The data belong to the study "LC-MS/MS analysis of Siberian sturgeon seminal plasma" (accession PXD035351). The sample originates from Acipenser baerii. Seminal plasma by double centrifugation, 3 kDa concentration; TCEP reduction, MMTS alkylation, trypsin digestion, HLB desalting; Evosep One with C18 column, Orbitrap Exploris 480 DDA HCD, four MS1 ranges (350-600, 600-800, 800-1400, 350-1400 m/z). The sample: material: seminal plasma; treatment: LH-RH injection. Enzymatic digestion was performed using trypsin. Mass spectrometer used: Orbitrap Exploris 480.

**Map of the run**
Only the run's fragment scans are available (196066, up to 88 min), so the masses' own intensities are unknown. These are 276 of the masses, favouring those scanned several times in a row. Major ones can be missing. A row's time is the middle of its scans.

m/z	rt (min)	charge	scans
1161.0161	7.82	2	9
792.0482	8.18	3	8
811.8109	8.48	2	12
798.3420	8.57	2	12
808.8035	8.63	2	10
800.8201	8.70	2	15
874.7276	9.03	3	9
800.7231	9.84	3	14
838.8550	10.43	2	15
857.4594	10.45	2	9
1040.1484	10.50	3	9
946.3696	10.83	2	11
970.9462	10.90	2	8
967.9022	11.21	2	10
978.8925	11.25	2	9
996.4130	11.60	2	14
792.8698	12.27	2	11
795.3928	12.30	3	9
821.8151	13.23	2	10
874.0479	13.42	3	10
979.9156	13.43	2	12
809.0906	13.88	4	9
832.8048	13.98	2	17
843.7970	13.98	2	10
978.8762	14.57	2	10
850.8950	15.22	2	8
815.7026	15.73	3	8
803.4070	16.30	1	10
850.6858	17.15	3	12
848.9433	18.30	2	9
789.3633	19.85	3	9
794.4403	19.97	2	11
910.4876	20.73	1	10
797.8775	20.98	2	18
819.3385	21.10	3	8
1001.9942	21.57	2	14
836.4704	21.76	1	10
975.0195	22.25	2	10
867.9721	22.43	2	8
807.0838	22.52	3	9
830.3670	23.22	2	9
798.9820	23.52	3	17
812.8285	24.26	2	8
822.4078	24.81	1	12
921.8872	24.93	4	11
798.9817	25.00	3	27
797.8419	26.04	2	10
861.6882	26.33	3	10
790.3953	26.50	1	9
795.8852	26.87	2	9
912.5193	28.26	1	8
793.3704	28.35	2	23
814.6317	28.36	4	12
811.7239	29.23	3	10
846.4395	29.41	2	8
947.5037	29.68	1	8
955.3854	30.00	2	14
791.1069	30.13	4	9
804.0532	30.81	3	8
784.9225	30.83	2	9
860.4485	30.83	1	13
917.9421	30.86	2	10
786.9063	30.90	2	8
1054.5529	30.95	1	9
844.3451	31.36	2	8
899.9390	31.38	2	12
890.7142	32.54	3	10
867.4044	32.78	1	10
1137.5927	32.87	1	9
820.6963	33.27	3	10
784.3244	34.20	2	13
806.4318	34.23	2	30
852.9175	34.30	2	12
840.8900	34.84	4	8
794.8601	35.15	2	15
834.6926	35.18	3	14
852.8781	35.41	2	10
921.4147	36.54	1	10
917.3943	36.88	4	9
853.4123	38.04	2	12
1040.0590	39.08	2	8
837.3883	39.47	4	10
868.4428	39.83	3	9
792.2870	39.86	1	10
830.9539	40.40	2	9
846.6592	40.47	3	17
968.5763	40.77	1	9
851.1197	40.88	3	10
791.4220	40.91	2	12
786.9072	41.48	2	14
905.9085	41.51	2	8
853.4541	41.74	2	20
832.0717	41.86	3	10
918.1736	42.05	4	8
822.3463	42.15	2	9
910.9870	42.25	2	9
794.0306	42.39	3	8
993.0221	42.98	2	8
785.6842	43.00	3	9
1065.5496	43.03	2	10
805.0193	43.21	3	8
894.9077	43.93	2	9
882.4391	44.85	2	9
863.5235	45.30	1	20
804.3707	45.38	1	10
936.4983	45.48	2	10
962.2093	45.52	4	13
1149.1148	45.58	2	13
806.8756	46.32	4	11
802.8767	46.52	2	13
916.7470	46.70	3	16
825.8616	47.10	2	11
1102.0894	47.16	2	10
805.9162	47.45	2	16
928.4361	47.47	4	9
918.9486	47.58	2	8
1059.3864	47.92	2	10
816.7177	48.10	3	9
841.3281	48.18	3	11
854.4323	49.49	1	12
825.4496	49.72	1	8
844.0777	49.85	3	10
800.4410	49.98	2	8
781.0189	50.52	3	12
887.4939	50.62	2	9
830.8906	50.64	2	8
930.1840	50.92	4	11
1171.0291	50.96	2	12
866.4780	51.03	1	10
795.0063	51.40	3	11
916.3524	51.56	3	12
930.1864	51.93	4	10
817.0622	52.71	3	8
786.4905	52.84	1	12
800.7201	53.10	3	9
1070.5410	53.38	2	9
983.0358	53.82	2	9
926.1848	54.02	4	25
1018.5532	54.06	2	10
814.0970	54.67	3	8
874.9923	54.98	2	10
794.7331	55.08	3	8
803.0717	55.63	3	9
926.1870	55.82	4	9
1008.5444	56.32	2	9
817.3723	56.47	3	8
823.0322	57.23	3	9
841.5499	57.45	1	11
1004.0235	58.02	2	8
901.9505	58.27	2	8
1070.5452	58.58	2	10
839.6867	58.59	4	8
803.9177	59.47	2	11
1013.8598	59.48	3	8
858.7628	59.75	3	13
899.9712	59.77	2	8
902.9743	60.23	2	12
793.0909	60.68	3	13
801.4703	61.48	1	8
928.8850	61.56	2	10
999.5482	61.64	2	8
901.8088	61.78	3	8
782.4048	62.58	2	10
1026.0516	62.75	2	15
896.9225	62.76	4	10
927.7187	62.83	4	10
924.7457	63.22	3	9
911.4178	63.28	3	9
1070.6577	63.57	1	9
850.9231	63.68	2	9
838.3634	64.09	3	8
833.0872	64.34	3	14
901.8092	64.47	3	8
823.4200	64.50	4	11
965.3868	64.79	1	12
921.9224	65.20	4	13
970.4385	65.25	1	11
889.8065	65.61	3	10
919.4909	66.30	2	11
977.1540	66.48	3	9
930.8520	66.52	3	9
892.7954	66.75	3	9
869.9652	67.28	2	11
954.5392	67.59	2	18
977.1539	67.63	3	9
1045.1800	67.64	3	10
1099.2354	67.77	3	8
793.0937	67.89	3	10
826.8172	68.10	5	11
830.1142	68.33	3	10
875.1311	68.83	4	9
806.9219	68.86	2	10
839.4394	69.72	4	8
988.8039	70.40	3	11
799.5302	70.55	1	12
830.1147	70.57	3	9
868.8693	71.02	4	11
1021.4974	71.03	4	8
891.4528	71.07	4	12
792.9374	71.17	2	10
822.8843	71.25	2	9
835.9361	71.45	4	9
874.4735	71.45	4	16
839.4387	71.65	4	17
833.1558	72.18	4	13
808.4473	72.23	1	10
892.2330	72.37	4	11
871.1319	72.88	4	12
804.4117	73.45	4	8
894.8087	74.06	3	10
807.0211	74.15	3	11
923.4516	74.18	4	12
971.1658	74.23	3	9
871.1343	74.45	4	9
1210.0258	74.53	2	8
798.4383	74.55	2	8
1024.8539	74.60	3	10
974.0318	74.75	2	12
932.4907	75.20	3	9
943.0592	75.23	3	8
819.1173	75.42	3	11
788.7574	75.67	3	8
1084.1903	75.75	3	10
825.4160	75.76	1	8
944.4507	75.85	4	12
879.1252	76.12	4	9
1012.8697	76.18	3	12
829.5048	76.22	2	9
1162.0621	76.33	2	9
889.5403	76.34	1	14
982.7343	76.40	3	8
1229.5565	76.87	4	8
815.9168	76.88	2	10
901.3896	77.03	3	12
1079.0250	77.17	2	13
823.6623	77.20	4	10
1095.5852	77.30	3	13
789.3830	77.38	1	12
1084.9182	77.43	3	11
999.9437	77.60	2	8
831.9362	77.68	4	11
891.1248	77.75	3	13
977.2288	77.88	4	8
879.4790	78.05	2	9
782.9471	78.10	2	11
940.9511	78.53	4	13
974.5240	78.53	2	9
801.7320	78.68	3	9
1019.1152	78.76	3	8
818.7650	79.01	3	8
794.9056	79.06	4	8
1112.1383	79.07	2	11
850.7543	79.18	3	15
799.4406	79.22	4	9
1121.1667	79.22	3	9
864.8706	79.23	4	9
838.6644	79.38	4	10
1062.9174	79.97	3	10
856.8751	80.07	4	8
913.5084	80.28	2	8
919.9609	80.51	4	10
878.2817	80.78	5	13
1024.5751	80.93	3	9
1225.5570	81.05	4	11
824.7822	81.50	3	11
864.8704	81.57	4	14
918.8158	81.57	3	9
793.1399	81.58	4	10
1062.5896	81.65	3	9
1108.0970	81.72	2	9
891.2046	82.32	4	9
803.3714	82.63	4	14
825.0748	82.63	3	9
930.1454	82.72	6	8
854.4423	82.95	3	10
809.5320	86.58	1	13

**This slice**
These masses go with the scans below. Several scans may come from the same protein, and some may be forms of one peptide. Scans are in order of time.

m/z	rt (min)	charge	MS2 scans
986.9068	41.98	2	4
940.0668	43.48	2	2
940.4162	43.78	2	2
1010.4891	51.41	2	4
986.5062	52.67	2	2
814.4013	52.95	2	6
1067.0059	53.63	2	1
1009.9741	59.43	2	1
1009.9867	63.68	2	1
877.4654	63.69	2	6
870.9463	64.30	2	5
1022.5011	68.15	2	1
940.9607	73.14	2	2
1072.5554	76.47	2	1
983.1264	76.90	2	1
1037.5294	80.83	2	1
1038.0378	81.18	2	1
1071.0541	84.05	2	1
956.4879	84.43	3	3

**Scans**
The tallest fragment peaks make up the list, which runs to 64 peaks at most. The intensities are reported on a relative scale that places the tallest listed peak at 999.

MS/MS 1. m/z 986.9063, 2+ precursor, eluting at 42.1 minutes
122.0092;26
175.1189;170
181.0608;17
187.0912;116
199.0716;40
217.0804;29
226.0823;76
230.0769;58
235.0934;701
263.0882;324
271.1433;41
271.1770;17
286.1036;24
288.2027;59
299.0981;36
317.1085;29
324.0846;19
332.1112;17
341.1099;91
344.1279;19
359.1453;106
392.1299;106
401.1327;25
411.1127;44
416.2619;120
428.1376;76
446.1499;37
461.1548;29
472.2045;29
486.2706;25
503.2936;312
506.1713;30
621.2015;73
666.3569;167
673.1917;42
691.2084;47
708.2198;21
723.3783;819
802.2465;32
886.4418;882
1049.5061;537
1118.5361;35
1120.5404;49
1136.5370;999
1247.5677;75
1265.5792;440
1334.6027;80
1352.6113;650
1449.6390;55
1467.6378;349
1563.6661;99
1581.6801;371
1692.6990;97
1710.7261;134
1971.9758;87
Interpreted peaks: 1136.5370 y10, 886.4418 y8, 723.3783 y7, 235.0934 a2, 1352.6113 y12, 1049.5061 y9, 1265.5792 y11, 1581.6801 y14, 1467.6378 y13, 263.0882 b2, 503.2936 y5, 175.1189 y1, 666.3569 y6, 1710.7261 y15, 416.2619 y4, 392.1299 b3, 1563.6661 y14-H2O, 1692.6990 y15-H2O, 1334.6027 y12-H2O, 1247.5677 y11-H2O, 621.2015 b5, 288.2027 y2, 230.0769 int ND, 1449.6390 y13-H2O, 691.2084 b6-NH3, 199.0716 int SE-H2O, 446.1499 int ENDS, 299.0981 int NDS-H2O, 1118.5361 y10-H2O, 506.1713 b4, 317.1085 int NDS, 217.0804 int SE, 472.2045 int LEND, 122.0092 a1, 486.2706 y5-NH3, 271.1770 y2-NH3, 332.1112 int DSE
Possible identities:
1. C[+45.9877]LENDSESYYGYSGALR, confident
Protein: Transferrin-like domain-containing protein (EOD39_6957, A0A444U8B4, Acipenser ruthenus)

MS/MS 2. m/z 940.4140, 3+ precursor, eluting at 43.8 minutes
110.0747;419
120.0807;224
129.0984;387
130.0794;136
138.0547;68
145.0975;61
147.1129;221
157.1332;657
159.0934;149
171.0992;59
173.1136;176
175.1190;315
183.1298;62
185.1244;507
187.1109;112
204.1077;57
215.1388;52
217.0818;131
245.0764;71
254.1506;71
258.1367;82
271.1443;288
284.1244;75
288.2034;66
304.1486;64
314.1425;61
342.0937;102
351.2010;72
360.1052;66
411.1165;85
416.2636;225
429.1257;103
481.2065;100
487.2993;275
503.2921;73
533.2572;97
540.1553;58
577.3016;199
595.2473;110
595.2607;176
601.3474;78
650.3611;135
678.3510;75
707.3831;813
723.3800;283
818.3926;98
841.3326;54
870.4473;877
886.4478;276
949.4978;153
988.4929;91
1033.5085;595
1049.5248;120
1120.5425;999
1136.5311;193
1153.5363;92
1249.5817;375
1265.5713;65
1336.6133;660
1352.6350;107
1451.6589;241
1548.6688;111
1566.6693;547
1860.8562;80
Interpreted peaks: 175.1190 y1, 723.3800 y7, 886.4478 y8, 416.2636 y4, 1136.5311 y10, 1049.5248 y9, 1352.6350 y12, 503.2921 y5, 288.2034 y2, 1265.5713 y11, 145.0975 a2, 841.3326 b16^2
Possible identities:
1. ATIGGDDSKC[+45.9877]LENDSESYYGYSGALR picked at isotope +2, fairly confident
Protein: Transferrin-like domain-containing protein (EOD39_6957, A0A444U8B4, Acipenser ruthenus)

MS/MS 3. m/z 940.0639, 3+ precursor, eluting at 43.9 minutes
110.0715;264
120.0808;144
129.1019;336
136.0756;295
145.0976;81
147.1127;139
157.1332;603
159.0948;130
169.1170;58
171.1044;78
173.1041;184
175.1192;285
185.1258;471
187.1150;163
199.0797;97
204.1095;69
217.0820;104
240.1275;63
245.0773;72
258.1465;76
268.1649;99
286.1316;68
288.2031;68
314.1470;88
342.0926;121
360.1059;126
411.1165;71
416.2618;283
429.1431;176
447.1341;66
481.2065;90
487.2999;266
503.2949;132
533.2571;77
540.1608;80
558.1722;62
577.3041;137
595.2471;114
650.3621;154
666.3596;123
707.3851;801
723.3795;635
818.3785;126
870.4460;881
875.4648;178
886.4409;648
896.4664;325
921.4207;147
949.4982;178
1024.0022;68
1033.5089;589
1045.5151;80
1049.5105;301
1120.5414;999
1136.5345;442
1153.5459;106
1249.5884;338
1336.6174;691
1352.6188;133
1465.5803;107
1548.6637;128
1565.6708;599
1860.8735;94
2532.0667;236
Interpreted peaks: 886.4409 y8, 723.3795 y7, 1136.5345 y10, 1049.5105 y9, 136.0756 imm(Y), 175.1192 y1, 416.2618 y4, 1352.6188 y12, 503.2949 y5, 360.1059 int EN[+0.9840]D, 666.3596 y6, 342.0926 int EN[+0.9840]D-H2O, 268.1649 b3-H2O, 145.0976 a2, 288.2031 y2, 447.1341 int EN[+0.9840]DS
Possible identities:
1. ATIGGDDSKC[+45.9877]LEN[+0.9840]DSESYYGYSGALR, tentative
2. ATIGGDDSKC[+45.9877]LENDSESYYGYSGALR picked at isotope +1, tentative
Deamidation and a 13C precursor both add about 1 Da.
Protein: Transferrin-like domain-containing protein (EOD39_6957, A0A444U8B4, Acipenser ruthenus)

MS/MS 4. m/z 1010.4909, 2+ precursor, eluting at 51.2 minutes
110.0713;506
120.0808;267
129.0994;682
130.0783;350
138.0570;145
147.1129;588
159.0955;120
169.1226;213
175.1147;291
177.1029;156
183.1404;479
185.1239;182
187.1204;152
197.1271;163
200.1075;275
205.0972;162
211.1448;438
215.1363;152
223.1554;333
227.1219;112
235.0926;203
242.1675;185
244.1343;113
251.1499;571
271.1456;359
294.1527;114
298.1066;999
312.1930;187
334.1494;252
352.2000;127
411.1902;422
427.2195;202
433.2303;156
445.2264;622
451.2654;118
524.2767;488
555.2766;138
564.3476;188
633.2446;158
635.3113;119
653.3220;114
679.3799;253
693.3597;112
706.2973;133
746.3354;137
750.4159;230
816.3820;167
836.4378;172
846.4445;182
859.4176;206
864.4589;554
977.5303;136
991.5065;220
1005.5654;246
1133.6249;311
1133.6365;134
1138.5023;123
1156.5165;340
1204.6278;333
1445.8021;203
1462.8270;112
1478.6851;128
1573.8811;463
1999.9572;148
Interpreted peaks: 298.1066 y2, 147.1129 y1, 251.1499 b2, 864.4589 b8, 110.0713 imm(H), 524.2767 y4, 411.1902 y3, 1156.5165 y9, 223.1554 a2, 679.3799 b6, 750.4159 b7, 564.3476 b5, 846.4445 b8-H2O, 816.3820 y6, 746.3354 int PNEYEL, 1478.6851 b13-H2O, 352.2000 b3, 1138.5023 y9-H2O, 635.3113 y5-H2O, 451.2654 b4, 653.3220 y5
Possible identities:
1. HLTVLDANPNEYELLC[+47.9847]K, fairly confident
Protein: Transferrin-like domain-containing protein (EOD39_6957, A0A444U8B4, Acipenser ruthenus)

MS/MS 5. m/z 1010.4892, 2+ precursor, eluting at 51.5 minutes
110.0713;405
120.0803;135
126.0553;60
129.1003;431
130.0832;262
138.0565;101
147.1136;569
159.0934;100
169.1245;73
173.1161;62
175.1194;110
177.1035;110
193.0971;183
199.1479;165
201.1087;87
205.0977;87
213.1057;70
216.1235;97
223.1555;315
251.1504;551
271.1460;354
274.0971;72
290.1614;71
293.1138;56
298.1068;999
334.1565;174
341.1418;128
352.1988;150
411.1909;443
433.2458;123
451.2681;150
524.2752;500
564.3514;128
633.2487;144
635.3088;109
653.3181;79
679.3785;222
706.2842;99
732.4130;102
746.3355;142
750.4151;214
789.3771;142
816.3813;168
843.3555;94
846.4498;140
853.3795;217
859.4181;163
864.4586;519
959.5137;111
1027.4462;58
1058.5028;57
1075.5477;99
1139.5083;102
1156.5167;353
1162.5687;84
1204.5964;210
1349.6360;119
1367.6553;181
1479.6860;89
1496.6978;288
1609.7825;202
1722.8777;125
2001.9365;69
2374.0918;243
The same precursor as scan 4 and at about the same time. The peaks in common include that scan's b8, y1, y2, y3, y4, y5, y6 and y9.
Interpreted peaks: 298.1068 y2, 147.1136 y1, 251.1504 b2, 864.4586 b8, 524.2752 y4, 411.1909 y3, 110.0713 imm(H), 1156.5167 y9, 223.1555 a2, 1496.6978 b13, 679.3785 b6, 750.4151 b7, 1204.5964 b11, 1609.7825 b14, 1367.6553 b12, 816.3813 y6, 451.2681 b4, 352.1988 b3, 633.2487 int PNEYE, 746.3355 int PNEYEL, 846.4498 b8-H2O, 564.3514 b5, 1722.8777 b15, 635.3088 y5-H2O, 1075.5477 b10, 1479.6860 b13-NH3, 653.3181 y5, 293.1138 int EY
Possible identities:
1. HLTVLDANPNEYELLC[+47.9847]K, fairly confident
Protein: Transferrin-like domain-containing protein (EOD39_6957, A0A444U8B4, Acipenser ruthenus)

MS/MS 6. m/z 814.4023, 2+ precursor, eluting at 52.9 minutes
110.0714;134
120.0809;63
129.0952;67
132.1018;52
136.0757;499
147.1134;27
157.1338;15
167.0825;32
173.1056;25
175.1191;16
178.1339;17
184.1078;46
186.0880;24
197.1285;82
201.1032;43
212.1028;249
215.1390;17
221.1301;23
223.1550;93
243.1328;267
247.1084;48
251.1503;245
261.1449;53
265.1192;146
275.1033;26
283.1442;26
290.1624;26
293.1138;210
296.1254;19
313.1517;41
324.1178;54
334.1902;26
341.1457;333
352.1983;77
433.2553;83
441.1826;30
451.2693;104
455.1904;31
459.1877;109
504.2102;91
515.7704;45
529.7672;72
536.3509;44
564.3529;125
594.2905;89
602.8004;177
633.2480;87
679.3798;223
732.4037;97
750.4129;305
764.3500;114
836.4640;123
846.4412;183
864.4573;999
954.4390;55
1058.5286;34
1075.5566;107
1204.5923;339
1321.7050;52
Relative to scan 5, this peptide measures about 392.17 Da lighter. Shared peaks include that scan's b3, b4, b5, b6, b7, b8, b10 and b11. Moved by the same mass: that scan's y4 to 132.1018 (y1 here), y5 to 261.1449 (y2 here), y9 to 764.3500 (y6 here).
Interpreted peaks: 864.4573 b8, 136.0757 imm(Y), 1204.5923 b11, 341.1457 int PNE, 750.4129 b7, 243.1328 y2-H2O, 212.1028 int NP, 251.1503 b2, 679.3798 b6, 293.1138 int EY, 846.4412 b8-H2O, 602.8004 b11^2, 265.1192 int EY-CO, 110.0714 imm(H), 564.3529 b5, 836.4640 a8, 764.3500 y6, 1075.5566 b10, 451.2693 b4, 732.4037 b7-H2O, 223.1550 a2, 504.2102 int PNEY, 594.2905 b11-NH3^2, 633.2480 int PNEYE, 433.2553 b4-H2O, 197.1285 int LT-H2O, 352.1983 b3, 529.7672 b10-NH3^2, 261.1449 y2, 132.1018 y1, 184.1078 int NP-CO, 1058.5286 b10-NH3, 455.1904 int NPNE, 334.1902 b3-H2O, 275.1033 int EY-H2O, 186.0880 int AN, 215.1390 int LT
Possible identities:
1. HLTVLDANPNEYEL, confident
Protein: Transferrin-like domain-containing protein (EOD39_6957, A0A444U8B4, Acipenser ruthenus)

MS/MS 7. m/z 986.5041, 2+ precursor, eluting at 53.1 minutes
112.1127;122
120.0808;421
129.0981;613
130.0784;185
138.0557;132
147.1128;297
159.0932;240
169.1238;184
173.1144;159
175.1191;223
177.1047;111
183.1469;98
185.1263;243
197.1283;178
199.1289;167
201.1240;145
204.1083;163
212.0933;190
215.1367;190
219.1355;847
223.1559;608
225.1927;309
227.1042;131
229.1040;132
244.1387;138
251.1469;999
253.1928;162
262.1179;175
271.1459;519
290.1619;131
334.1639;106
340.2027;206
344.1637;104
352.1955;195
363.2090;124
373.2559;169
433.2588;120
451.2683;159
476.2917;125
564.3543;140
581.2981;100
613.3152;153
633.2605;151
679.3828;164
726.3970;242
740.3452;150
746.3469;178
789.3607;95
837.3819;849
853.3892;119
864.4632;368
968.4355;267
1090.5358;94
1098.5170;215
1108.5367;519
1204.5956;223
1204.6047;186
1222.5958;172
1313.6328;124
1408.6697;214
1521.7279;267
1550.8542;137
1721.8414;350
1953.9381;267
Compared with scan 5, the neutral mass is about 47.97 Da lighter. The peaks in common include that scan's b2, b3, b4, b5, b6, b8, b11 and y1. Shifted by that mass: that scan's y9 to 1108.5367.
Interpreted peaks: 251.1469 b2, 223.1559 a2, 1108.5367 y9, 864.4632 b8, 1721.8414 y15, 147.1128 y1, 1521.7279 y13, 1204.5956 b11, 352.1955 b3, 1222.5958 y10, 679.3828 b6, 451.2683 b4, 740.3452 b13-NH3^2, 564.3543 b5, 476.2917 y4, 363.2090 y3, 433.2588 b4-H2O, 1090.5358 y9-H2O
Possible identities:
1. HLTVLDANPNEYELLCK, confident
Protein: Transferrin-like domain-containing protein (EOD39_6957, A0A444U8B4, Acipenser ruthenus)

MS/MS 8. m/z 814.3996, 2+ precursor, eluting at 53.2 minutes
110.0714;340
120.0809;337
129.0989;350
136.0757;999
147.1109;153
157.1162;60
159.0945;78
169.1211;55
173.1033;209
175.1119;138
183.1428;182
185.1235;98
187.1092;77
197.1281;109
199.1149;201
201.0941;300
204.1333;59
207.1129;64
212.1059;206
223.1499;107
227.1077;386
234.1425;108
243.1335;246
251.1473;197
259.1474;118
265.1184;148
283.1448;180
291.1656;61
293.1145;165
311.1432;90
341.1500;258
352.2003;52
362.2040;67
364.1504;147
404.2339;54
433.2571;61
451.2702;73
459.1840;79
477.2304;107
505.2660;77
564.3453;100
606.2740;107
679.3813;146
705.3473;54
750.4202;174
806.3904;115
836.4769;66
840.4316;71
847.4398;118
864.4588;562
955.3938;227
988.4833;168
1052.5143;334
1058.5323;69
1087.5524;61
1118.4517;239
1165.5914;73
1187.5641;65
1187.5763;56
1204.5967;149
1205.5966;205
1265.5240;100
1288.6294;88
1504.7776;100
Same precursor as scan 6 and at about the same time. The peaks in common include that scan's b2, b3, b4, b5, b6, b7, b8 and b11.
Interpreted peaks: 136.0757 imm(Y), 864.4588 b8, 110.0714 imm(H), 243.1335 y2-H2O, 1205.5966 b11 M+1, 251.1473 b2, 750.4202 b7, 1204.5967 b11, 679.3813 b6, 847.4398 b8-NH3, 564.3453 b5, 451.2702 b4, 1058.5323 b10-NH3, 1187.5641 b11-NH3, 433.2571 b4-H2O, 352.2003 b3
Possible identities:
1. HLTVLDANPNEYEL, confident
Protein: Transferrin-like domain-containing protein (EOD39_6957, A0A444U8B4, Acipenser ruthenus)

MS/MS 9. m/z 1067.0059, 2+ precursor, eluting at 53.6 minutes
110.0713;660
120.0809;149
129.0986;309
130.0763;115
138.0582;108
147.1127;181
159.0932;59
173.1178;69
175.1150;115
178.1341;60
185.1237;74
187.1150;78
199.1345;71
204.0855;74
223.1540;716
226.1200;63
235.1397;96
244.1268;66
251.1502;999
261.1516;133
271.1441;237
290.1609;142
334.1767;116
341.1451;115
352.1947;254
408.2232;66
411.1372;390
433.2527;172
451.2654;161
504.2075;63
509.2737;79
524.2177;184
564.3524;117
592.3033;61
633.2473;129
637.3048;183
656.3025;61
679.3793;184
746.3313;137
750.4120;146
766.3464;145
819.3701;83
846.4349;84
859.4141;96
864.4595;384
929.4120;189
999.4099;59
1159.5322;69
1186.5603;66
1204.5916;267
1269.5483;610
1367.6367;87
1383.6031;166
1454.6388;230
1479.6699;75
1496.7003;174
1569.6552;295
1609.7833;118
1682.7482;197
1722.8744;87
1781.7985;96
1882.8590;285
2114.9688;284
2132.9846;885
Against scan 7, the neutral mass is about 161.00 Da heavier. Shared peaks include that scan's b2, b3, b4, b5, b6, b8 and b11. Shifted by that mass: scan 7's y3 to 524.2177 (y4 here), y4 to 637.3048 (y5 here), y9 to 1269.5483 (y10 here), y10 to 1383.6031 (y11 here), y13 to 1682.7482 (y14 here).
Interpreted peaks: 251.1502 b2, 2132.9846 parent, 223.1540 a2, 110.0713 imm(H), 1269.5483 y10, 411.1372 y3, 864.4595 b8, 1569.6552 y13, 1882.8590 y16, 1204.5916 b11, 352.1947 b3, 1454.6388 y12, 1682.7482 y14, 929.4120 y7, 524.2177 y4, 679.3793 b6, 637.3048 y5, 1496.7003 b13, 433.2527 b4-H2O, 1383.6031 y11, 451.2654 b4, 750.4120 b7, 766.3464 y6, 746.3313 int PNEYEL, 633.2473 int PNEYE, 1609.7833 b14, 564.3524 b5, 341.1451 int PNE, 1781.7985 y15, 1722.8744 b15, 1367.6367 b12, 846.4349 b8-H2O, 1479.6699 b13-NH3, 244.1268 y2-H2O, 504.2075 int PNEY
Possible identities:
1. HLTVLDANPNEYELLC[+45.9877]KD, confident
Protein: Transferrin-like domain-containing protein (EOD39_6957, A0A444U8B4, Acipenser ruthenus)

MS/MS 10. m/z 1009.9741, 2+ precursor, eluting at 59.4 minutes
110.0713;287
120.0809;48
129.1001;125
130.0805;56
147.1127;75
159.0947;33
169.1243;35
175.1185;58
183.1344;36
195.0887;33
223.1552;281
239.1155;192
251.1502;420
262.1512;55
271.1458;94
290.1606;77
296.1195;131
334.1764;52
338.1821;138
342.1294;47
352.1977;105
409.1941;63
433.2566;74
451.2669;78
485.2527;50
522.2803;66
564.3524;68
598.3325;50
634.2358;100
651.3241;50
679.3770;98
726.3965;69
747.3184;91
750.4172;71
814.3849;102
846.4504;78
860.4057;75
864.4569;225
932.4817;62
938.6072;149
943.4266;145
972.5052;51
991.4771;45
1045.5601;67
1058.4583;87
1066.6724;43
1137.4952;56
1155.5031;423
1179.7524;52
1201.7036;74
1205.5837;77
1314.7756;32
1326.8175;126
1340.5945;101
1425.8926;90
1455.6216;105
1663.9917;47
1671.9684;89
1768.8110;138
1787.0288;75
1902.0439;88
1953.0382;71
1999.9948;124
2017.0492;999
Relative to scan 7, this peptide measures about 46.94 Da heavier. Shared peaks include that scan's b2, b3, b4, b5, b6, b8 and y1. Moved by the same mass: scan 7's y15 to 1768.8110.
Interpreted peaks: 1155.5031 y9, 251.1502 b2, 110.0713 imm(H), 223.1552 a2, 864.4569 b8, 943.4266 y7, 1768.8110 y15, 352.1977 b3, 1455.6216 y12, 814.3849 y6, 1340.5945 y11, 634.2358 int PN[+0.9840]EYE, 679.3770 b6, 747.3184 int PN[+0.9840]EYEL, 1058.4583 y8, 451.2669 b4, 846.4504 b8-H2O, 1205.5837 b11, 147.1127 y1, 433.2566 b4-H2O, 750.4172 b7, 564.3524 b5, 522.2803 y4, 409.1941 y3, 1137.4952 y9-H2O, 651.3241 y5, 342.1294 int PN[+0.9840]E
Possible identities:
1. HLTVLDANPN[+0.9840]EYELLC[+45.9877]K, confident
Protein: Transferrin-like domain-containing protein (EOD39_6957, A0A444U8B4, Acipenser ruthenus)

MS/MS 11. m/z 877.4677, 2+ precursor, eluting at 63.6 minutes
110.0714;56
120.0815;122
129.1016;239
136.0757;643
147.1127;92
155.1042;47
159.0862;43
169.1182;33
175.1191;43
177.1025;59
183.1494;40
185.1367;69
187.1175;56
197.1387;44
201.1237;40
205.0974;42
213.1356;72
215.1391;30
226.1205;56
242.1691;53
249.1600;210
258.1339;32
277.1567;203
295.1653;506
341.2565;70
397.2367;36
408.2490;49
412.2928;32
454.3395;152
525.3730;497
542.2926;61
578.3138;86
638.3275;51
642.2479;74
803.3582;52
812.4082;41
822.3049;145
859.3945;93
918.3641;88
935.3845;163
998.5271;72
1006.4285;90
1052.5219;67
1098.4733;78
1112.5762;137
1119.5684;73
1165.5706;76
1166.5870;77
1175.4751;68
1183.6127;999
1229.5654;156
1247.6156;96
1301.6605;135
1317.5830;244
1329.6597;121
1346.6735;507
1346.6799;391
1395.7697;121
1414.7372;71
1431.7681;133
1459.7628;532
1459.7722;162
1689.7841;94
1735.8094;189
Interpreted peaks: 1183.6127 b11, 136.0757 imm(Y), 1459.7628 b13, 295.1653 y2, 525.3730 b5, 1346.6799 b12, 277.1567 y2-H2O, 454.3395 b4, 1112.5762 b10, 1431.7681 a13, 1329.6597 b12-NH3, 1395.7697 b13-CH4SO, 1166.5870 b11-NH3, 998.5271 b9, 341.2565 b3, 408.2490 y3
Possible identities:
1. KLVLAPDNM[+15.9949]NAYLYL, fairly confident
2. KLVLAP[+15.9949]DNMNAYLYL, doubtful
Localization is not certain.
Protein: Transferrin-like domain-containing protein (EOD39_6957, A0A444U8B4, Acipenser ruthenus)

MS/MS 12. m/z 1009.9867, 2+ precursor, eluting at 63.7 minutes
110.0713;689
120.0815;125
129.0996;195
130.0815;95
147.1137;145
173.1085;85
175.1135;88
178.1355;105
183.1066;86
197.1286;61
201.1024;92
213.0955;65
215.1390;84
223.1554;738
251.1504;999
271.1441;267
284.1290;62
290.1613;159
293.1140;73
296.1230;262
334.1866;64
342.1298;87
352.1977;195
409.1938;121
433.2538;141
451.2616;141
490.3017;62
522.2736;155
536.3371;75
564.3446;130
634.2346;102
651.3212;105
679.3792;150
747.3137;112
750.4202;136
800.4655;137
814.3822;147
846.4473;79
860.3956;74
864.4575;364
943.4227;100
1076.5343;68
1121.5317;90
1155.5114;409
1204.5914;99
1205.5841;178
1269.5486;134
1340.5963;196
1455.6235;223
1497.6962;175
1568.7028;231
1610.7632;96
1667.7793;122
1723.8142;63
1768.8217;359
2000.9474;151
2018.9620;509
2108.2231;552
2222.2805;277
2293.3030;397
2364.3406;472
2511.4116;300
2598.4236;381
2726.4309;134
Same precursor as scan 10, but 4 min later. The peaks in common include that scan's y4, y5, y6, y7, y9, y11, y12 and y15.
Interpreted peaks: 251.1504 b2, 223.1554 a2, 110.0713 imm(H), 2018.9620 parent, 1155.5114 y9, 864.4575 b8, 1768.8217 y15, 1568.7028 y13, 1455.6235 y12, 1340.5963 y11, 352.1977 b3, 1205.5841 b11, 1497.6962 b13, 522.2736 y4, 679.3792 b6, 814.3822 y6, 147.1137 y1, 433.2538 b4-H2O, 451.2616 b4, 750.4202 b7, 1269.5486 y10, 564.3446 b5, 1667.7793 y14, 409.1938 y3, 651.3212 y5, 634.2346 int PN[+0.9840]EYE, 943.4227 y7, 1610.7632 b14, 342.1298 int PN[+0.9840]E, 215.1390 int LT, 846.4473 b8-H2O, 293.1140 int EY, 1076.5343 b10, 334.1866 b3-H2O, 197.1286 int LT-H2O
Possible identities:
1. HLTVLDANPN[+0.9840]EYELLC[+45.9877]K, confident
Protein: Transferrin-like domain-containing protein (EOD39_6957, A0A444U8B4, Acipenser ruthenus)

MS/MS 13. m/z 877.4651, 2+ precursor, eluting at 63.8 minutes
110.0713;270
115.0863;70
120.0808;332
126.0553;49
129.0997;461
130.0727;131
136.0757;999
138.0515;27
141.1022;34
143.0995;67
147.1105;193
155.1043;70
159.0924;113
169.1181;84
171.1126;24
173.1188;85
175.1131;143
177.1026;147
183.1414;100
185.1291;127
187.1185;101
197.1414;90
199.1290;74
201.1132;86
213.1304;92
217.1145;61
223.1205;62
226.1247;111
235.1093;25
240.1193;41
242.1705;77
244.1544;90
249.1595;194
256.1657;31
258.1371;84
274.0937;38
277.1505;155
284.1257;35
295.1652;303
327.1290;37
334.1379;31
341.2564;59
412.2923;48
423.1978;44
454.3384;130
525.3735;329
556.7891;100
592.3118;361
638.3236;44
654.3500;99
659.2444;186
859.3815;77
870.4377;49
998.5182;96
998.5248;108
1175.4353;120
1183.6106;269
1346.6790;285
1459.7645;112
Same precursor as scan 11 and at about the same time. Recurring here: scan 11's b3, b4, b5, b9, b11, b12, b13 and y2.
Interpreted peaks: 136.0757 imm(Y), 592.3118 b11^2, 525.3735 b5, 295.1652 y2, 1346.6790 b12, 1183.6106 b11, 659.2444 int PDNM[+15.9949]NA, 454.3384 b4, 1459.7645 b13, 998.5248 b9, 556.7891 b10^2, 341.2564 b3, 327.1290 int PDN, 284.1257 int APD
Possible identities:
1. KLVLAPDNM[+15.9949]NAYLYL, fairly confident
2. KLVLAP[+15.9949]DNMNAYLYL, doubtful
Localization is not certain.
Protein: Transferrin-like domain-containing protein (EOD39_6957, A0A444U8B4, Acipenser ruthenus)

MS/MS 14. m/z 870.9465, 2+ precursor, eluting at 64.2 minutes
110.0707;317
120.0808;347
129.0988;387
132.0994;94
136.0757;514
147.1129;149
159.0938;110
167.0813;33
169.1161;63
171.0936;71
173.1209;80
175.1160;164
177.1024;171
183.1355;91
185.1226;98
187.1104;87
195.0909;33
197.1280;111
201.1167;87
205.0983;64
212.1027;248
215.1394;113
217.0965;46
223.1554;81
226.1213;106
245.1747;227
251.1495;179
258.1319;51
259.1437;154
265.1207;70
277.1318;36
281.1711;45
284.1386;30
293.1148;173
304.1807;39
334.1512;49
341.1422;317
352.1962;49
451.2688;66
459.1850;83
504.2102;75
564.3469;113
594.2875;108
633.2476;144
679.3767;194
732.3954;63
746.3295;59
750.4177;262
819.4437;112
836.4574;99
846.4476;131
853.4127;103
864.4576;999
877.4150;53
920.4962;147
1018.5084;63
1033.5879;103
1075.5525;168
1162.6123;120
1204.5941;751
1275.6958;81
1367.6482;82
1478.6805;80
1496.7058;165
Against scan 6, the neutral mass is about 113.09 Da heavier. The peaks in common include that scan's b4, b5, b6, b7, b8, b10, b11 and y1.
Interpreted peaks: 864.4576 b8, 1204.5941 b11, 136.0757 imm(Y), 110.0707 imm(H), 341.1422 int PNE, 750.4177 b7, 212.1027 int NP, 679.3767 b6, 251.1495 b2, 293.1148 int EY, 1075.5525 b10, 1496.7058 b13, 633.2476 int PNEYE, 846.4476 b8-H2O, 564.3469 b5, 215.1394 int LT, 197.1280 int LT-H2O, 594.2875 b11-NH3^2, 836.4574 a8, 132.0994 y1, 1367.6482 b12, 223.1554 a2, 1478.6805 b13-H2O, 504.2102 int PNEY, 451.2688 b4, 732.3954 b7-H2O, 746.3295 int PNEYEL, 877.4150 y7, 352.1962 b3
Possible identities:
1. HLTVLDANPNEYELL, confident
Protein: Transferrin-like domain-containing protein (EOD39_6957, A0A444U8B4, Acipenser ruthenus)

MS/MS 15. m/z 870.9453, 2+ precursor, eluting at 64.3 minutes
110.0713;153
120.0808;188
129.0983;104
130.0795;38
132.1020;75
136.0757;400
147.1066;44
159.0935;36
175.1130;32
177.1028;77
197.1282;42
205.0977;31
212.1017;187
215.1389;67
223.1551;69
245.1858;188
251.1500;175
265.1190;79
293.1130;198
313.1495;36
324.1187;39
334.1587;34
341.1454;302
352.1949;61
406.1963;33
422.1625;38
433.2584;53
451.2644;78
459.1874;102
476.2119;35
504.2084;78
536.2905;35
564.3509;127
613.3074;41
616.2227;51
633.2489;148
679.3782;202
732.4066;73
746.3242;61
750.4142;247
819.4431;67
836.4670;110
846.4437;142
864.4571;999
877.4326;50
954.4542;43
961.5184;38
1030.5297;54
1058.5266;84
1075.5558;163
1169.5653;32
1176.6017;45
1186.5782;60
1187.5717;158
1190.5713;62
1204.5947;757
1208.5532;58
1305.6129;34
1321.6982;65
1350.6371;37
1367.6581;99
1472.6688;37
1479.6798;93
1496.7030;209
The same precursor as scan 14 and at about the same time. The peaks in common include that scan's b7, b8, b10, b11, b12, b13, y1 and y7.
Interpreted peaks: 864.4571 b8, 1204.5947 b11, 136.0757 imm(Y), 341.1454 int PNE, 750.4142 b7, 1496.7030 b13, 679.3782 b6, 293.1130 int EY, 245.1858 y2, 212.1017 int NP, 251.1500 b2, 1075.5558 b10, 1187.5717 b11-NH3, 110.0713 imm(H), 633.2489 int PNEYE, 846.4437 b8-H2O, 564.3509 b5, 836.4670 a8, 1367.6581 b12, 1479.6798 b13-NH3, 1058.5266 b10-NH3, 265.1190 int EY-CO, 504.2084 int PNEY, 451.2644 b4, 132.1020 y1, 732.4066 b7-H2O, 223.1551 a2, 215.1389 int LT, 352.1949 b3, 1186.5782 b11-H2O, 433.2584 b4-H2O, 877.4326 y7, 1176.6017 a11, 197.1282 int LT-H2O, 961.5184 b9, 1350.6371 b12-NH3, 406.1963 int YEL
Possible identities:
1. HLTVLDANPNEYELL, confident
Protein: Transferrin-like domain-containing protein (EOD39_6957, A0A444U8B4, Acipenser ruthenus)

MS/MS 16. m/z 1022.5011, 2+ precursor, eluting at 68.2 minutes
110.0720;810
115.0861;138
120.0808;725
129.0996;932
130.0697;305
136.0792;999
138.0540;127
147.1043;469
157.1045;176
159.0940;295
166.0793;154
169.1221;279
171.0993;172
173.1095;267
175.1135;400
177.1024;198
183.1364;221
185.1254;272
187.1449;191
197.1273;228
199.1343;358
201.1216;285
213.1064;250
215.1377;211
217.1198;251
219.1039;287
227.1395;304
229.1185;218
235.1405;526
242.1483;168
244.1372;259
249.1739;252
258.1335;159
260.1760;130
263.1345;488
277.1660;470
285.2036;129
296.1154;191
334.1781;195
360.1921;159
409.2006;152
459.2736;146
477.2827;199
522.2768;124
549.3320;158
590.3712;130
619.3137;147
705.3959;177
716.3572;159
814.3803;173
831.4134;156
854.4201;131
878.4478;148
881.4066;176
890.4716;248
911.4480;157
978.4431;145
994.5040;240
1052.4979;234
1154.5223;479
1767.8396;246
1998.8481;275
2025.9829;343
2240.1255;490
Interpreted peaks: none
Possible identities: unidentified

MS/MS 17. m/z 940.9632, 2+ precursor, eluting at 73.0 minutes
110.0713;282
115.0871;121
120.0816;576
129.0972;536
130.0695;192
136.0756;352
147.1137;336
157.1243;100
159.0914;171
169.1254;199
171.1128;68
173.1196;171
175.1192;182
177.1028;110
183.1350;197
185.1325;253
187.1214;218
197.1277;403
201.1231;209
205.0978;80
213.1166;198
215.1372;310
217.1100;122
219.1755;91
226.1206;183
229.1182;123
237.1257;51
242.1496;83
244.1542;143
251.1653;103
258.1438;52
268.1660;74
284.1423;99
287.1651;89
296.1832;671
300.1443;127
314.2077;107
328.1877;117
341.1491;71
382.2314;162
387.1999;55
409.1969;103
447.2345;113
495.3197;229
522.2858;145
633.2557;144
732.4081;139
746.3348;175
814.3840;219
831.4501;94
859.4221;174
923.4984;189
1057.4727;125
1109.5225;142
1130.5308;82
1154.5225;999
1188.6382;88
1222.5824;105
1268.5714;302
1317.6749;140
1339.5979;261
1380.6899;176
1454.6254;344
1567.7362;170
Compared with scan 10, the neutral mass is about 138.02 Da lighter. Shared peaks include scan 10's y1, y3, y4 and y6.
Interpreted peaks: 1154.5225 y9, 197.1277 b2-H2O, 136.0756 imm(Y), 1454.6254 y12, 147.1137 y1, 215.1372 b2, 1268.5714 y10, 1339.5979 y11, 814.3840 y6, 746.3348 int PNEYEL, 1567.7362 y13, 522.2858 y4, 633.2557 int PNEYE, 1057.4727 y8, 328.1877 int VLD, 314.2077 b3, 409.1969 y3, 341.1491 int PNE
Possible identities:
1. LTVLDANPNEYELLC[+45.9877]K, confident
Protein: Transferrin-like domain-containing protein (EOD39_6957, A0A444U8B4, Acipenser ruthenus)

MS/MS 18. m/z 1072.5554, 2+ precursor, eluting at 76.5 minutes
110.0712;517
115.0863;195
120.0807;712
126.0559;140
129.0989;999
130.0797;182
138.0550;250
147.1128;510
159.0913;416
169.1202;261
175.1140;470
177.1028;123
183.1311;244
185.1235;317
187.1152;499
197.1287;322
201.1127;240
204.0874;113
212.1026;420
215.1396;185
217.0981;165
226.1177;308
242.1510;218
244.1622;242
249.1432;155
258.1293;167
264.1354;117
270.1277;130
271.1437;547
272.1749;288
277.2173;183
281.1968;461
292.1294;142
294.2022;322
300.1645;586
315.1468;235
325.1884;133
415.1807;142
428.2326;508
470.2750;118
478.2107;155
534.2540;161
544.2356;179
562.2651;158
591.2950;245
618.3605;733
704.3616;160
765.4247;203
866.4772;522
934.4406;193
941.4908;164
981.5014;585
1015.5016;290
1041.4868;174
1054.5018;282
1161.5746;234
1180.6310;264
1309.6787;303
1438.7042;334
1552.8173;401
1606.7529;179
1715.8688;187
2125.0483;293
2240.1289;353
Interpreted peaks: 618.3605 y5, 120.0807 imm(F), 981.5014 y8, 866.4772 y7, 147.1128 y1, 428.2326 b3, 159.0913 imm(W), 1438.7042 y12, 1309.6787 y11, 1015.5016 b8-H2O, 272.1749 a2, 1180.6310 y10, 591.2950 b4, 1161.5746 b9, 765.4247 y6, 534.2540 int QYLE, 478.2107 int WQY, 325.1884 int PNL
Possible identities:
1. IWQYLEEAKN[+0.9840]TFPNLFK picked at isotope +2, fairly confident
Protein: Transferrin-like domain-containing protein (EOD39_6957, A0A444U8B4, Acipenser ruthenus)

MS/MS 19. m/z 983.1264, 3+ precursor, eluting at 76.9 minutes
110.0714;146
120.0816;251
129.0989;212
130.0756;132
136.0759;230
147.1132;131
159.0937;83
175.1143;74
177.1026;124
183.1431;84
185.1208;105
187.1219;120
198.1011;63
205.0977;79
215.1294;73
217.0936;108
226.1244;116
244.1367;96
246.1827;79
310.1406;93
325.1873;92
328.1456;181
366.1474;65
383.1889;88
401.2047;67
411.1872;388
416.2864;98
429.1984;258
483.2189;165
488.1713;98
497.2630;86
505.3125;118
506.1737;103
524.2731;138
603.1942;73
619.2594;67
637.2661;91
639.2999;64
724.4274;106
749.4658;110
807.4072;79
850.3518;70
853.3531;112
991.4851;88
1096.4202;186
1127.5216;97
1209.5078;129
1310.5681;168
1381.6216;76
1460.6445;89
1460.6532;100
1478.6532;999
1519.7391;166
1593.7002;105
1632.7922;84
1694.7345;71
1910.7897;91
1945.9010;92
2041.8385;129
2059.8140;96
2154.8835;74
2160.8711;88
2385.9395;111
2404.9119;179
Interpreted peaks: 136.0759 imm(Y), 147.1132 y1, 749.4658 y7, 416.2864 y4, 246.1827 y2, 1381.6216 y12-NH3
Possible identities:
1. VMVESYKAAPLNPC[+45.9877]YSC[+45.9877]SYYAVAVVK, tentative
Protein: Transferrin-like domain-containing protein (EOD39_6957, A0A444U8B4, Acipenser ruthenus), if the peptide is right

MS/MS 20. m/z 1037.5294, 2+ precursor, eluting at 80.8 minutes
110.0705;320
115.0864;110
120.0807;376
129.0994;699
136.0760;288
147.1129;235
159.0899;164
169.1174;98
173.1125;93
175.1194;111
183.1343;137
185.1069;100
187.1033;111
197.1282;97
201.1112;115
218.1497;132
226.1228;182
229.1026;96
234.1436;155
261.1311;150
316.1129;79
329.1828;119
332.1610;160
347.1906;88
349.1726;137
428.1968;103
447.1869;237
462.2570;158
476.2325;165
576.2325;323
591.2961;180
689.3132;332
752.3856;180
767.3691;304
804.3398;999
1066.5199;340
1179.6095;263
Interpreted peaks: 1066.5199 y8, 110.0705 imm(H), 767.3691 b7, 136.0760 imm(Y), 1179.6095 y9, 147.1129 y1, 752.3856 y6, 591.2961 int IWQY, 476.2325 y4, 159.0899 imm(W), 218.1497 y2, 329.1828 y3-H2O, 347.1906 y3
Possible identities:
1. SDKDLAHKIWQYLEEAK, confident
Protein: Transferrin-like domain-containing protein (EOD39_6957, A0A444U8B4, Acipenser ruthenus)

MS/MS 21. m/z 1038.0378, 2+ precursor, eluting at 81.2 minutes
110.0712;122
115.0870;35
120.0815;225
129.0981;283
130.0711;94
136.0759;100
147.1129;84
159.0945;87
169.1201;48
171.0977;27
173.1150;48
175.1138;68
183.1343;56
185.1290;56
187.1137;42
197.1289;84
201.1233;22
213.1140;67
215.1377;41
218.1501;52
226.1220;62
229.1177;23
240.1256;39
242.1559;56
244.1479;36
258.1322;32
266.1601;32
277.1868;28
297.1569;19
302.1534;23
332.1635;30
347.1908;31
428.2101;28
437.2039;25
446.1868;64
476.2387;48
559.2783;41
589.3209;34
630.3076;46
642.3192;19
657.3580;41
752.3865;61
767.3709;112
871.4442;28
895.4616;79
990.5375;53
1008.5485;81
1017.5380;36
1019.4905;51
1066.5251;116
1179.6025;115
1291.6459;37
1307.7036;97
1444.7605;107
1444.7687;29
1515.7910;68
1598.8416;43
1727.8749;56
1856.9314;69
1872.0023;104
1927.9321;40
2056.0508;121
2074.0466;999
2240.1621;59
Interpreted peaks: 110.0712 imm(H), 1066.5251 y8, 1179.6025 y9, 767.3709 b7, 1444.7605 y11, 1872.0023 y15, 136.0759 imm(Y), 1307.7036 y10, 159.0945 imm(W), 147.1129 y1, 1008.5485 b9, 895.4616 b8, 1856.9314 b15, 1515.7910 y12, 446.1868 b4, 752.3865 y6, 1727.8749 b14, 990.5375 b9-H2O, 218.1501 y2, 476.2387 y4, 630.3076 b6, 1598.8416 b13, 559.2783 b5, 1927.9321 b16, 589.3209 y5, 347.1908 y3, 201.1233 y2-NH3
Possible identities:
1. SDKDLAHKIWQYLEEAK picked at isotope +1, confident
Protein: Transferrin-like domain-containing protein (EOD39_6957, A0A444U8B4, Acipenser ruthenus)

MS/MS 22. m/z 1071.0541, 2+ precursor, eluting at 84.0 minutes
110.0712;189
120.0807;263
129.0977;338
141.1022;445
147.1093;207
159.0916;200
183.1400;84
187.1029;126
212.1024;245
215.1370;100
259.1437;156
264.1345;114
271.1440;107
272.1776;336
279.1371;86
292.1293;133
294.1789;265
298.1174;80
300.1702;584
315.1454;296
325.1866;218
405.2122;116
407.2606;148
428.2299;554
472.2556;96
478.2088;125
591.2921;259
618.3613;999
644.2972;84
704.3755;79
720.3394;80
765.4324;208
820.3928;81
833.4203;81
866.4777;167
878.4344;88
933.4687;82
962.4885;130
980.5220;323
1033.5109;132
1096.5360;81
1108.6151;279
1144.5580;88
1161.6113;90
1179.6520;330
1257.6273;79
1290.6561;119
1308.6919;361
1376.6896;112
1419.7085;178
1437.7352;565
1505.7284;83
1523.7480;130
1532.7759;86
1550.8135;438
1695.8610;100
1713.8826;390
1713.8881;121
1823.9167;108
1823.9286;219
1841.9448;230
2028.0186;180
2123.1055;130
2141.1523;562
Interpreted peaks: 618.3613 y5, 300.1702 b2, 1437.7352 y12, 428.2299 b3, 1550.8135 y13, 1713.8826 y14, 1308.6919 y11, 272.1776 a2, 1179.6520 y10, 980.5220 y8, 315.1454 int WQ, 1108.6151 y9, 294.1789 y2, 120.0807 imm(F), 591.2921 b4, 212.1024 int PN, 1841.9448 y15, 1823.9286 y15-H2O, 325.1866 int PNL, 765.4324 y6, 159.0916 imm(W), 2028.0186 y16, 866.4777 y7, 407.2606 y3, 292.1293 int QY, 1523.7480 b12, 478.2088 int WQY, 405.2122 int QYL, 264.1345 int QY-CO, 1376.6896 b11, 1695.8610 y14-H2O, 472.2556 int FPNL, 1144.5580 b9-NH3, 1505.7284 b12-H2O, 833.4203 b6, 1257.6273 b10-H2O, 704.3755 b5
Possible identities:
1. IWQYLEEAKNTFPNLFK, confident
Protein: Transferrin-like domain-containing protein (EOD39_6957, A0A444U8B4, Acipenser ruthenus)

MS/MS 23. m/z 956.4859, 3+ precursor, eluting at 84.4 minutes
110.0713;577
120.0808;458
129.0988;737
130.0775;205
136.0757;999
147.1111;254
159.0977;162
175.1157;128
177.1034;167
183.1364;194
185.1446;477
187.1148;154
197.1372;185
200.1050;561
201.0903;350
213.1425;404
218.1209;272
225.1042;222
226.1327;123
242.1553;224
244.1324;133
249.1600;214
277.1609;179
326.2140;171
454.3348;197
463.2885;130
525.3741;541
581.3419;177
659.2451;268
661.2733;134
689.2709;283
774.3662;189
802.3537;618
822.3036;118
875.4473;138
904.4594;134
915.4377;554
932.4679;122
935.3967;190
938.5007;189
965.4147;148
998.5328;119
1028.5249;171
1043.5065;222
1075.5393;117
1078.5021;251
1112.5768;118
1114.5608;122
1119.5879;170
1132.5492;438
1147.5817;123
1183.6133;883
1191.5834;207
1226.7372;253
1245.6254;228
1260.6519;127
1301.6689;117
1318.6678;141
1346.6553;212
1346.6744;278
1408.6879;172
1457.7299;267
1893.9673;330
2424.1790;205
Relative to scan 11, this peptide measures about 1113.52 Da heavier. Recurring here: that scan's b4, b5, b9, b10, b11 and b12. Shifted by that mass: that scan's y2 to 1408.6879 (y12 here).
Interpreted peaks: 136.0757 imm(Y), 1183.6133 b11, 110.0713 imm(H), 200.1050 y2-H2O, 525.3741 b5, 1132.5492 y10, 201.0903 y2-NH3, 1346.6744 b12, 659.2451 int PDNM[+15.9949]NA, 1245.6254 y11, 2424.1790 b21, 454.3348 b4, 581.3419 y5, 1408.6879 y12, 875.4473 y7, 998.5328 b9, 1112.5768 b10, 1075.5393 y9
Possible identities:
1. KLVLAPDNM[+15.9949]NAYLYLGAEYMHIIQA, fairly confident
2. KLVLAP[+15.9949]DNMNAYLYLGAEYMHIIQA, doubtful
Localization is not certain.
Protein: Transferrin-like domain-containing protein (EOD39_6957, A0A444U8B4, Acipenser ruthenus)

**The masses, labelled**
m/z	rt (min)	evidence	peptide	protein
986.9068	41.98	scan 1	C[+45.9877]LENDSESYYGYSGALR	Transferrin-like domain-containing protein (A0A444U8B4)
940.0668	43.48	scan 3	ATIGGDDSKC[+45.9877]LEN[+0.9840]DSESYYGYSGALR (uncertain)	Transferrin-like domain-containing protein (A0A444U8B4)
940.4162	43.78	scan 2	ATIGGDDSKC[+45.9877]LENDSESYYGYSGALR picked at isotope +2	Transferrin-like domain-containing protein (A0A444U8B4)
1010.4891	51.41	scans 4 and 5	HLTVLDANPNEYELLC[+47.9847]K	Transferrin-like domain-containing protein (A0A444U8B4)
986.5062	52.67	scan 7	HLTVLDANPNEYELLCK	Transferrin-like domain-containing protein (A0A444U8B4)
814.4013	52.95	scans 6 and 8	HLTVLDANPNEYEL	Transferrin-like domain-containing protein (A0A444U8B4)
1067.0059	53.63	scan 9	HLTVLDANPNEYELLC[+45.9877]KD	Transferrin-like domain-containing protein (A0A444U8B4)
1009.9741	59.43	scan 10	HLTVLDANPN[+0.9840]EYELLC[+45.9877]K	Transferrin-like domain-containing protein (A0A444U8B4)
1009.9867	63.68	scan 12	HLTVLDANPN[+0.9840]EYELLC[+45.9877]K	Transferrin-like domain-containing protein (A0A444U8B4)
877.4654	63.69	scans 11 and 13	KLVLAPDNM[+15.9949]NAYLYL (site uncertain)	Transferrin-like domain-containing protein (A0A444U8B4)
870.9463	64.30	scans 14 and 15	HLTVLDANPNEYELL	Transferrin-like domain-containing protein (A0A444U8B4)
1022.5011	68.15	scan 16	unknown	-
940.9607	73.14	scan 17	LTVLDANPNEYELLC[+45.9877]K	Transferrin-like domain-containing protein (A0A444U8B4)
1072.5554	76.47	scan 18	IWQYLEEAKN[+0.9840]TFPNLFK picked at isotope +2	Transferrin-like domain-containing protein (A0A444U8B4)
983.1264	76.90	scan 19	VMVESYKAAPLNPC[+45.9877]YSC[+45.9877]SYYAVAVVK (uncertain)	Transferrin-like domain-containing protein (A0A444U8B4), if the peptide is right
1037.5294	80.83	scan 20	SDKDLAHKIWQYLEEAK	Transferrin-like domain-containing protein (A0A444U8B4)
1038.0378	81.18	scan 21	SDKDLAHKIWQYLEEAK picked at isotope +1	Transferrin-like domain-containing protein (A0A444U8B4)
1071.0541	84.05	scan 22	IWQYLEEAKNTFPNLFK	Transferrin-like domain-containing protein (A0A444U8B4)
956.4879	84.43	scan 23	KLVLAPDNM[+15.9949]NAYLYLGAEYMHIIQA (site uncertain)	Transferrin-like domain-containing protein (A0A444U8B4)

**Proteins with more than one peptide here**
- Scans 1, 2, 3, 4, 5, 6, 7, 8, 9, 10, 11, 12, 13, 14, 15, 17, 18, 20, 21, 22 and 23: 11 peptides of Transferrin-like domain-containing protein (EOD39_6957, A0A444U8B4, Acipenser ruthenus). These scans cover residues 223-240, 266-290, 307-331 and 513-538 of its 697 residues. Scan 19 may belong here too.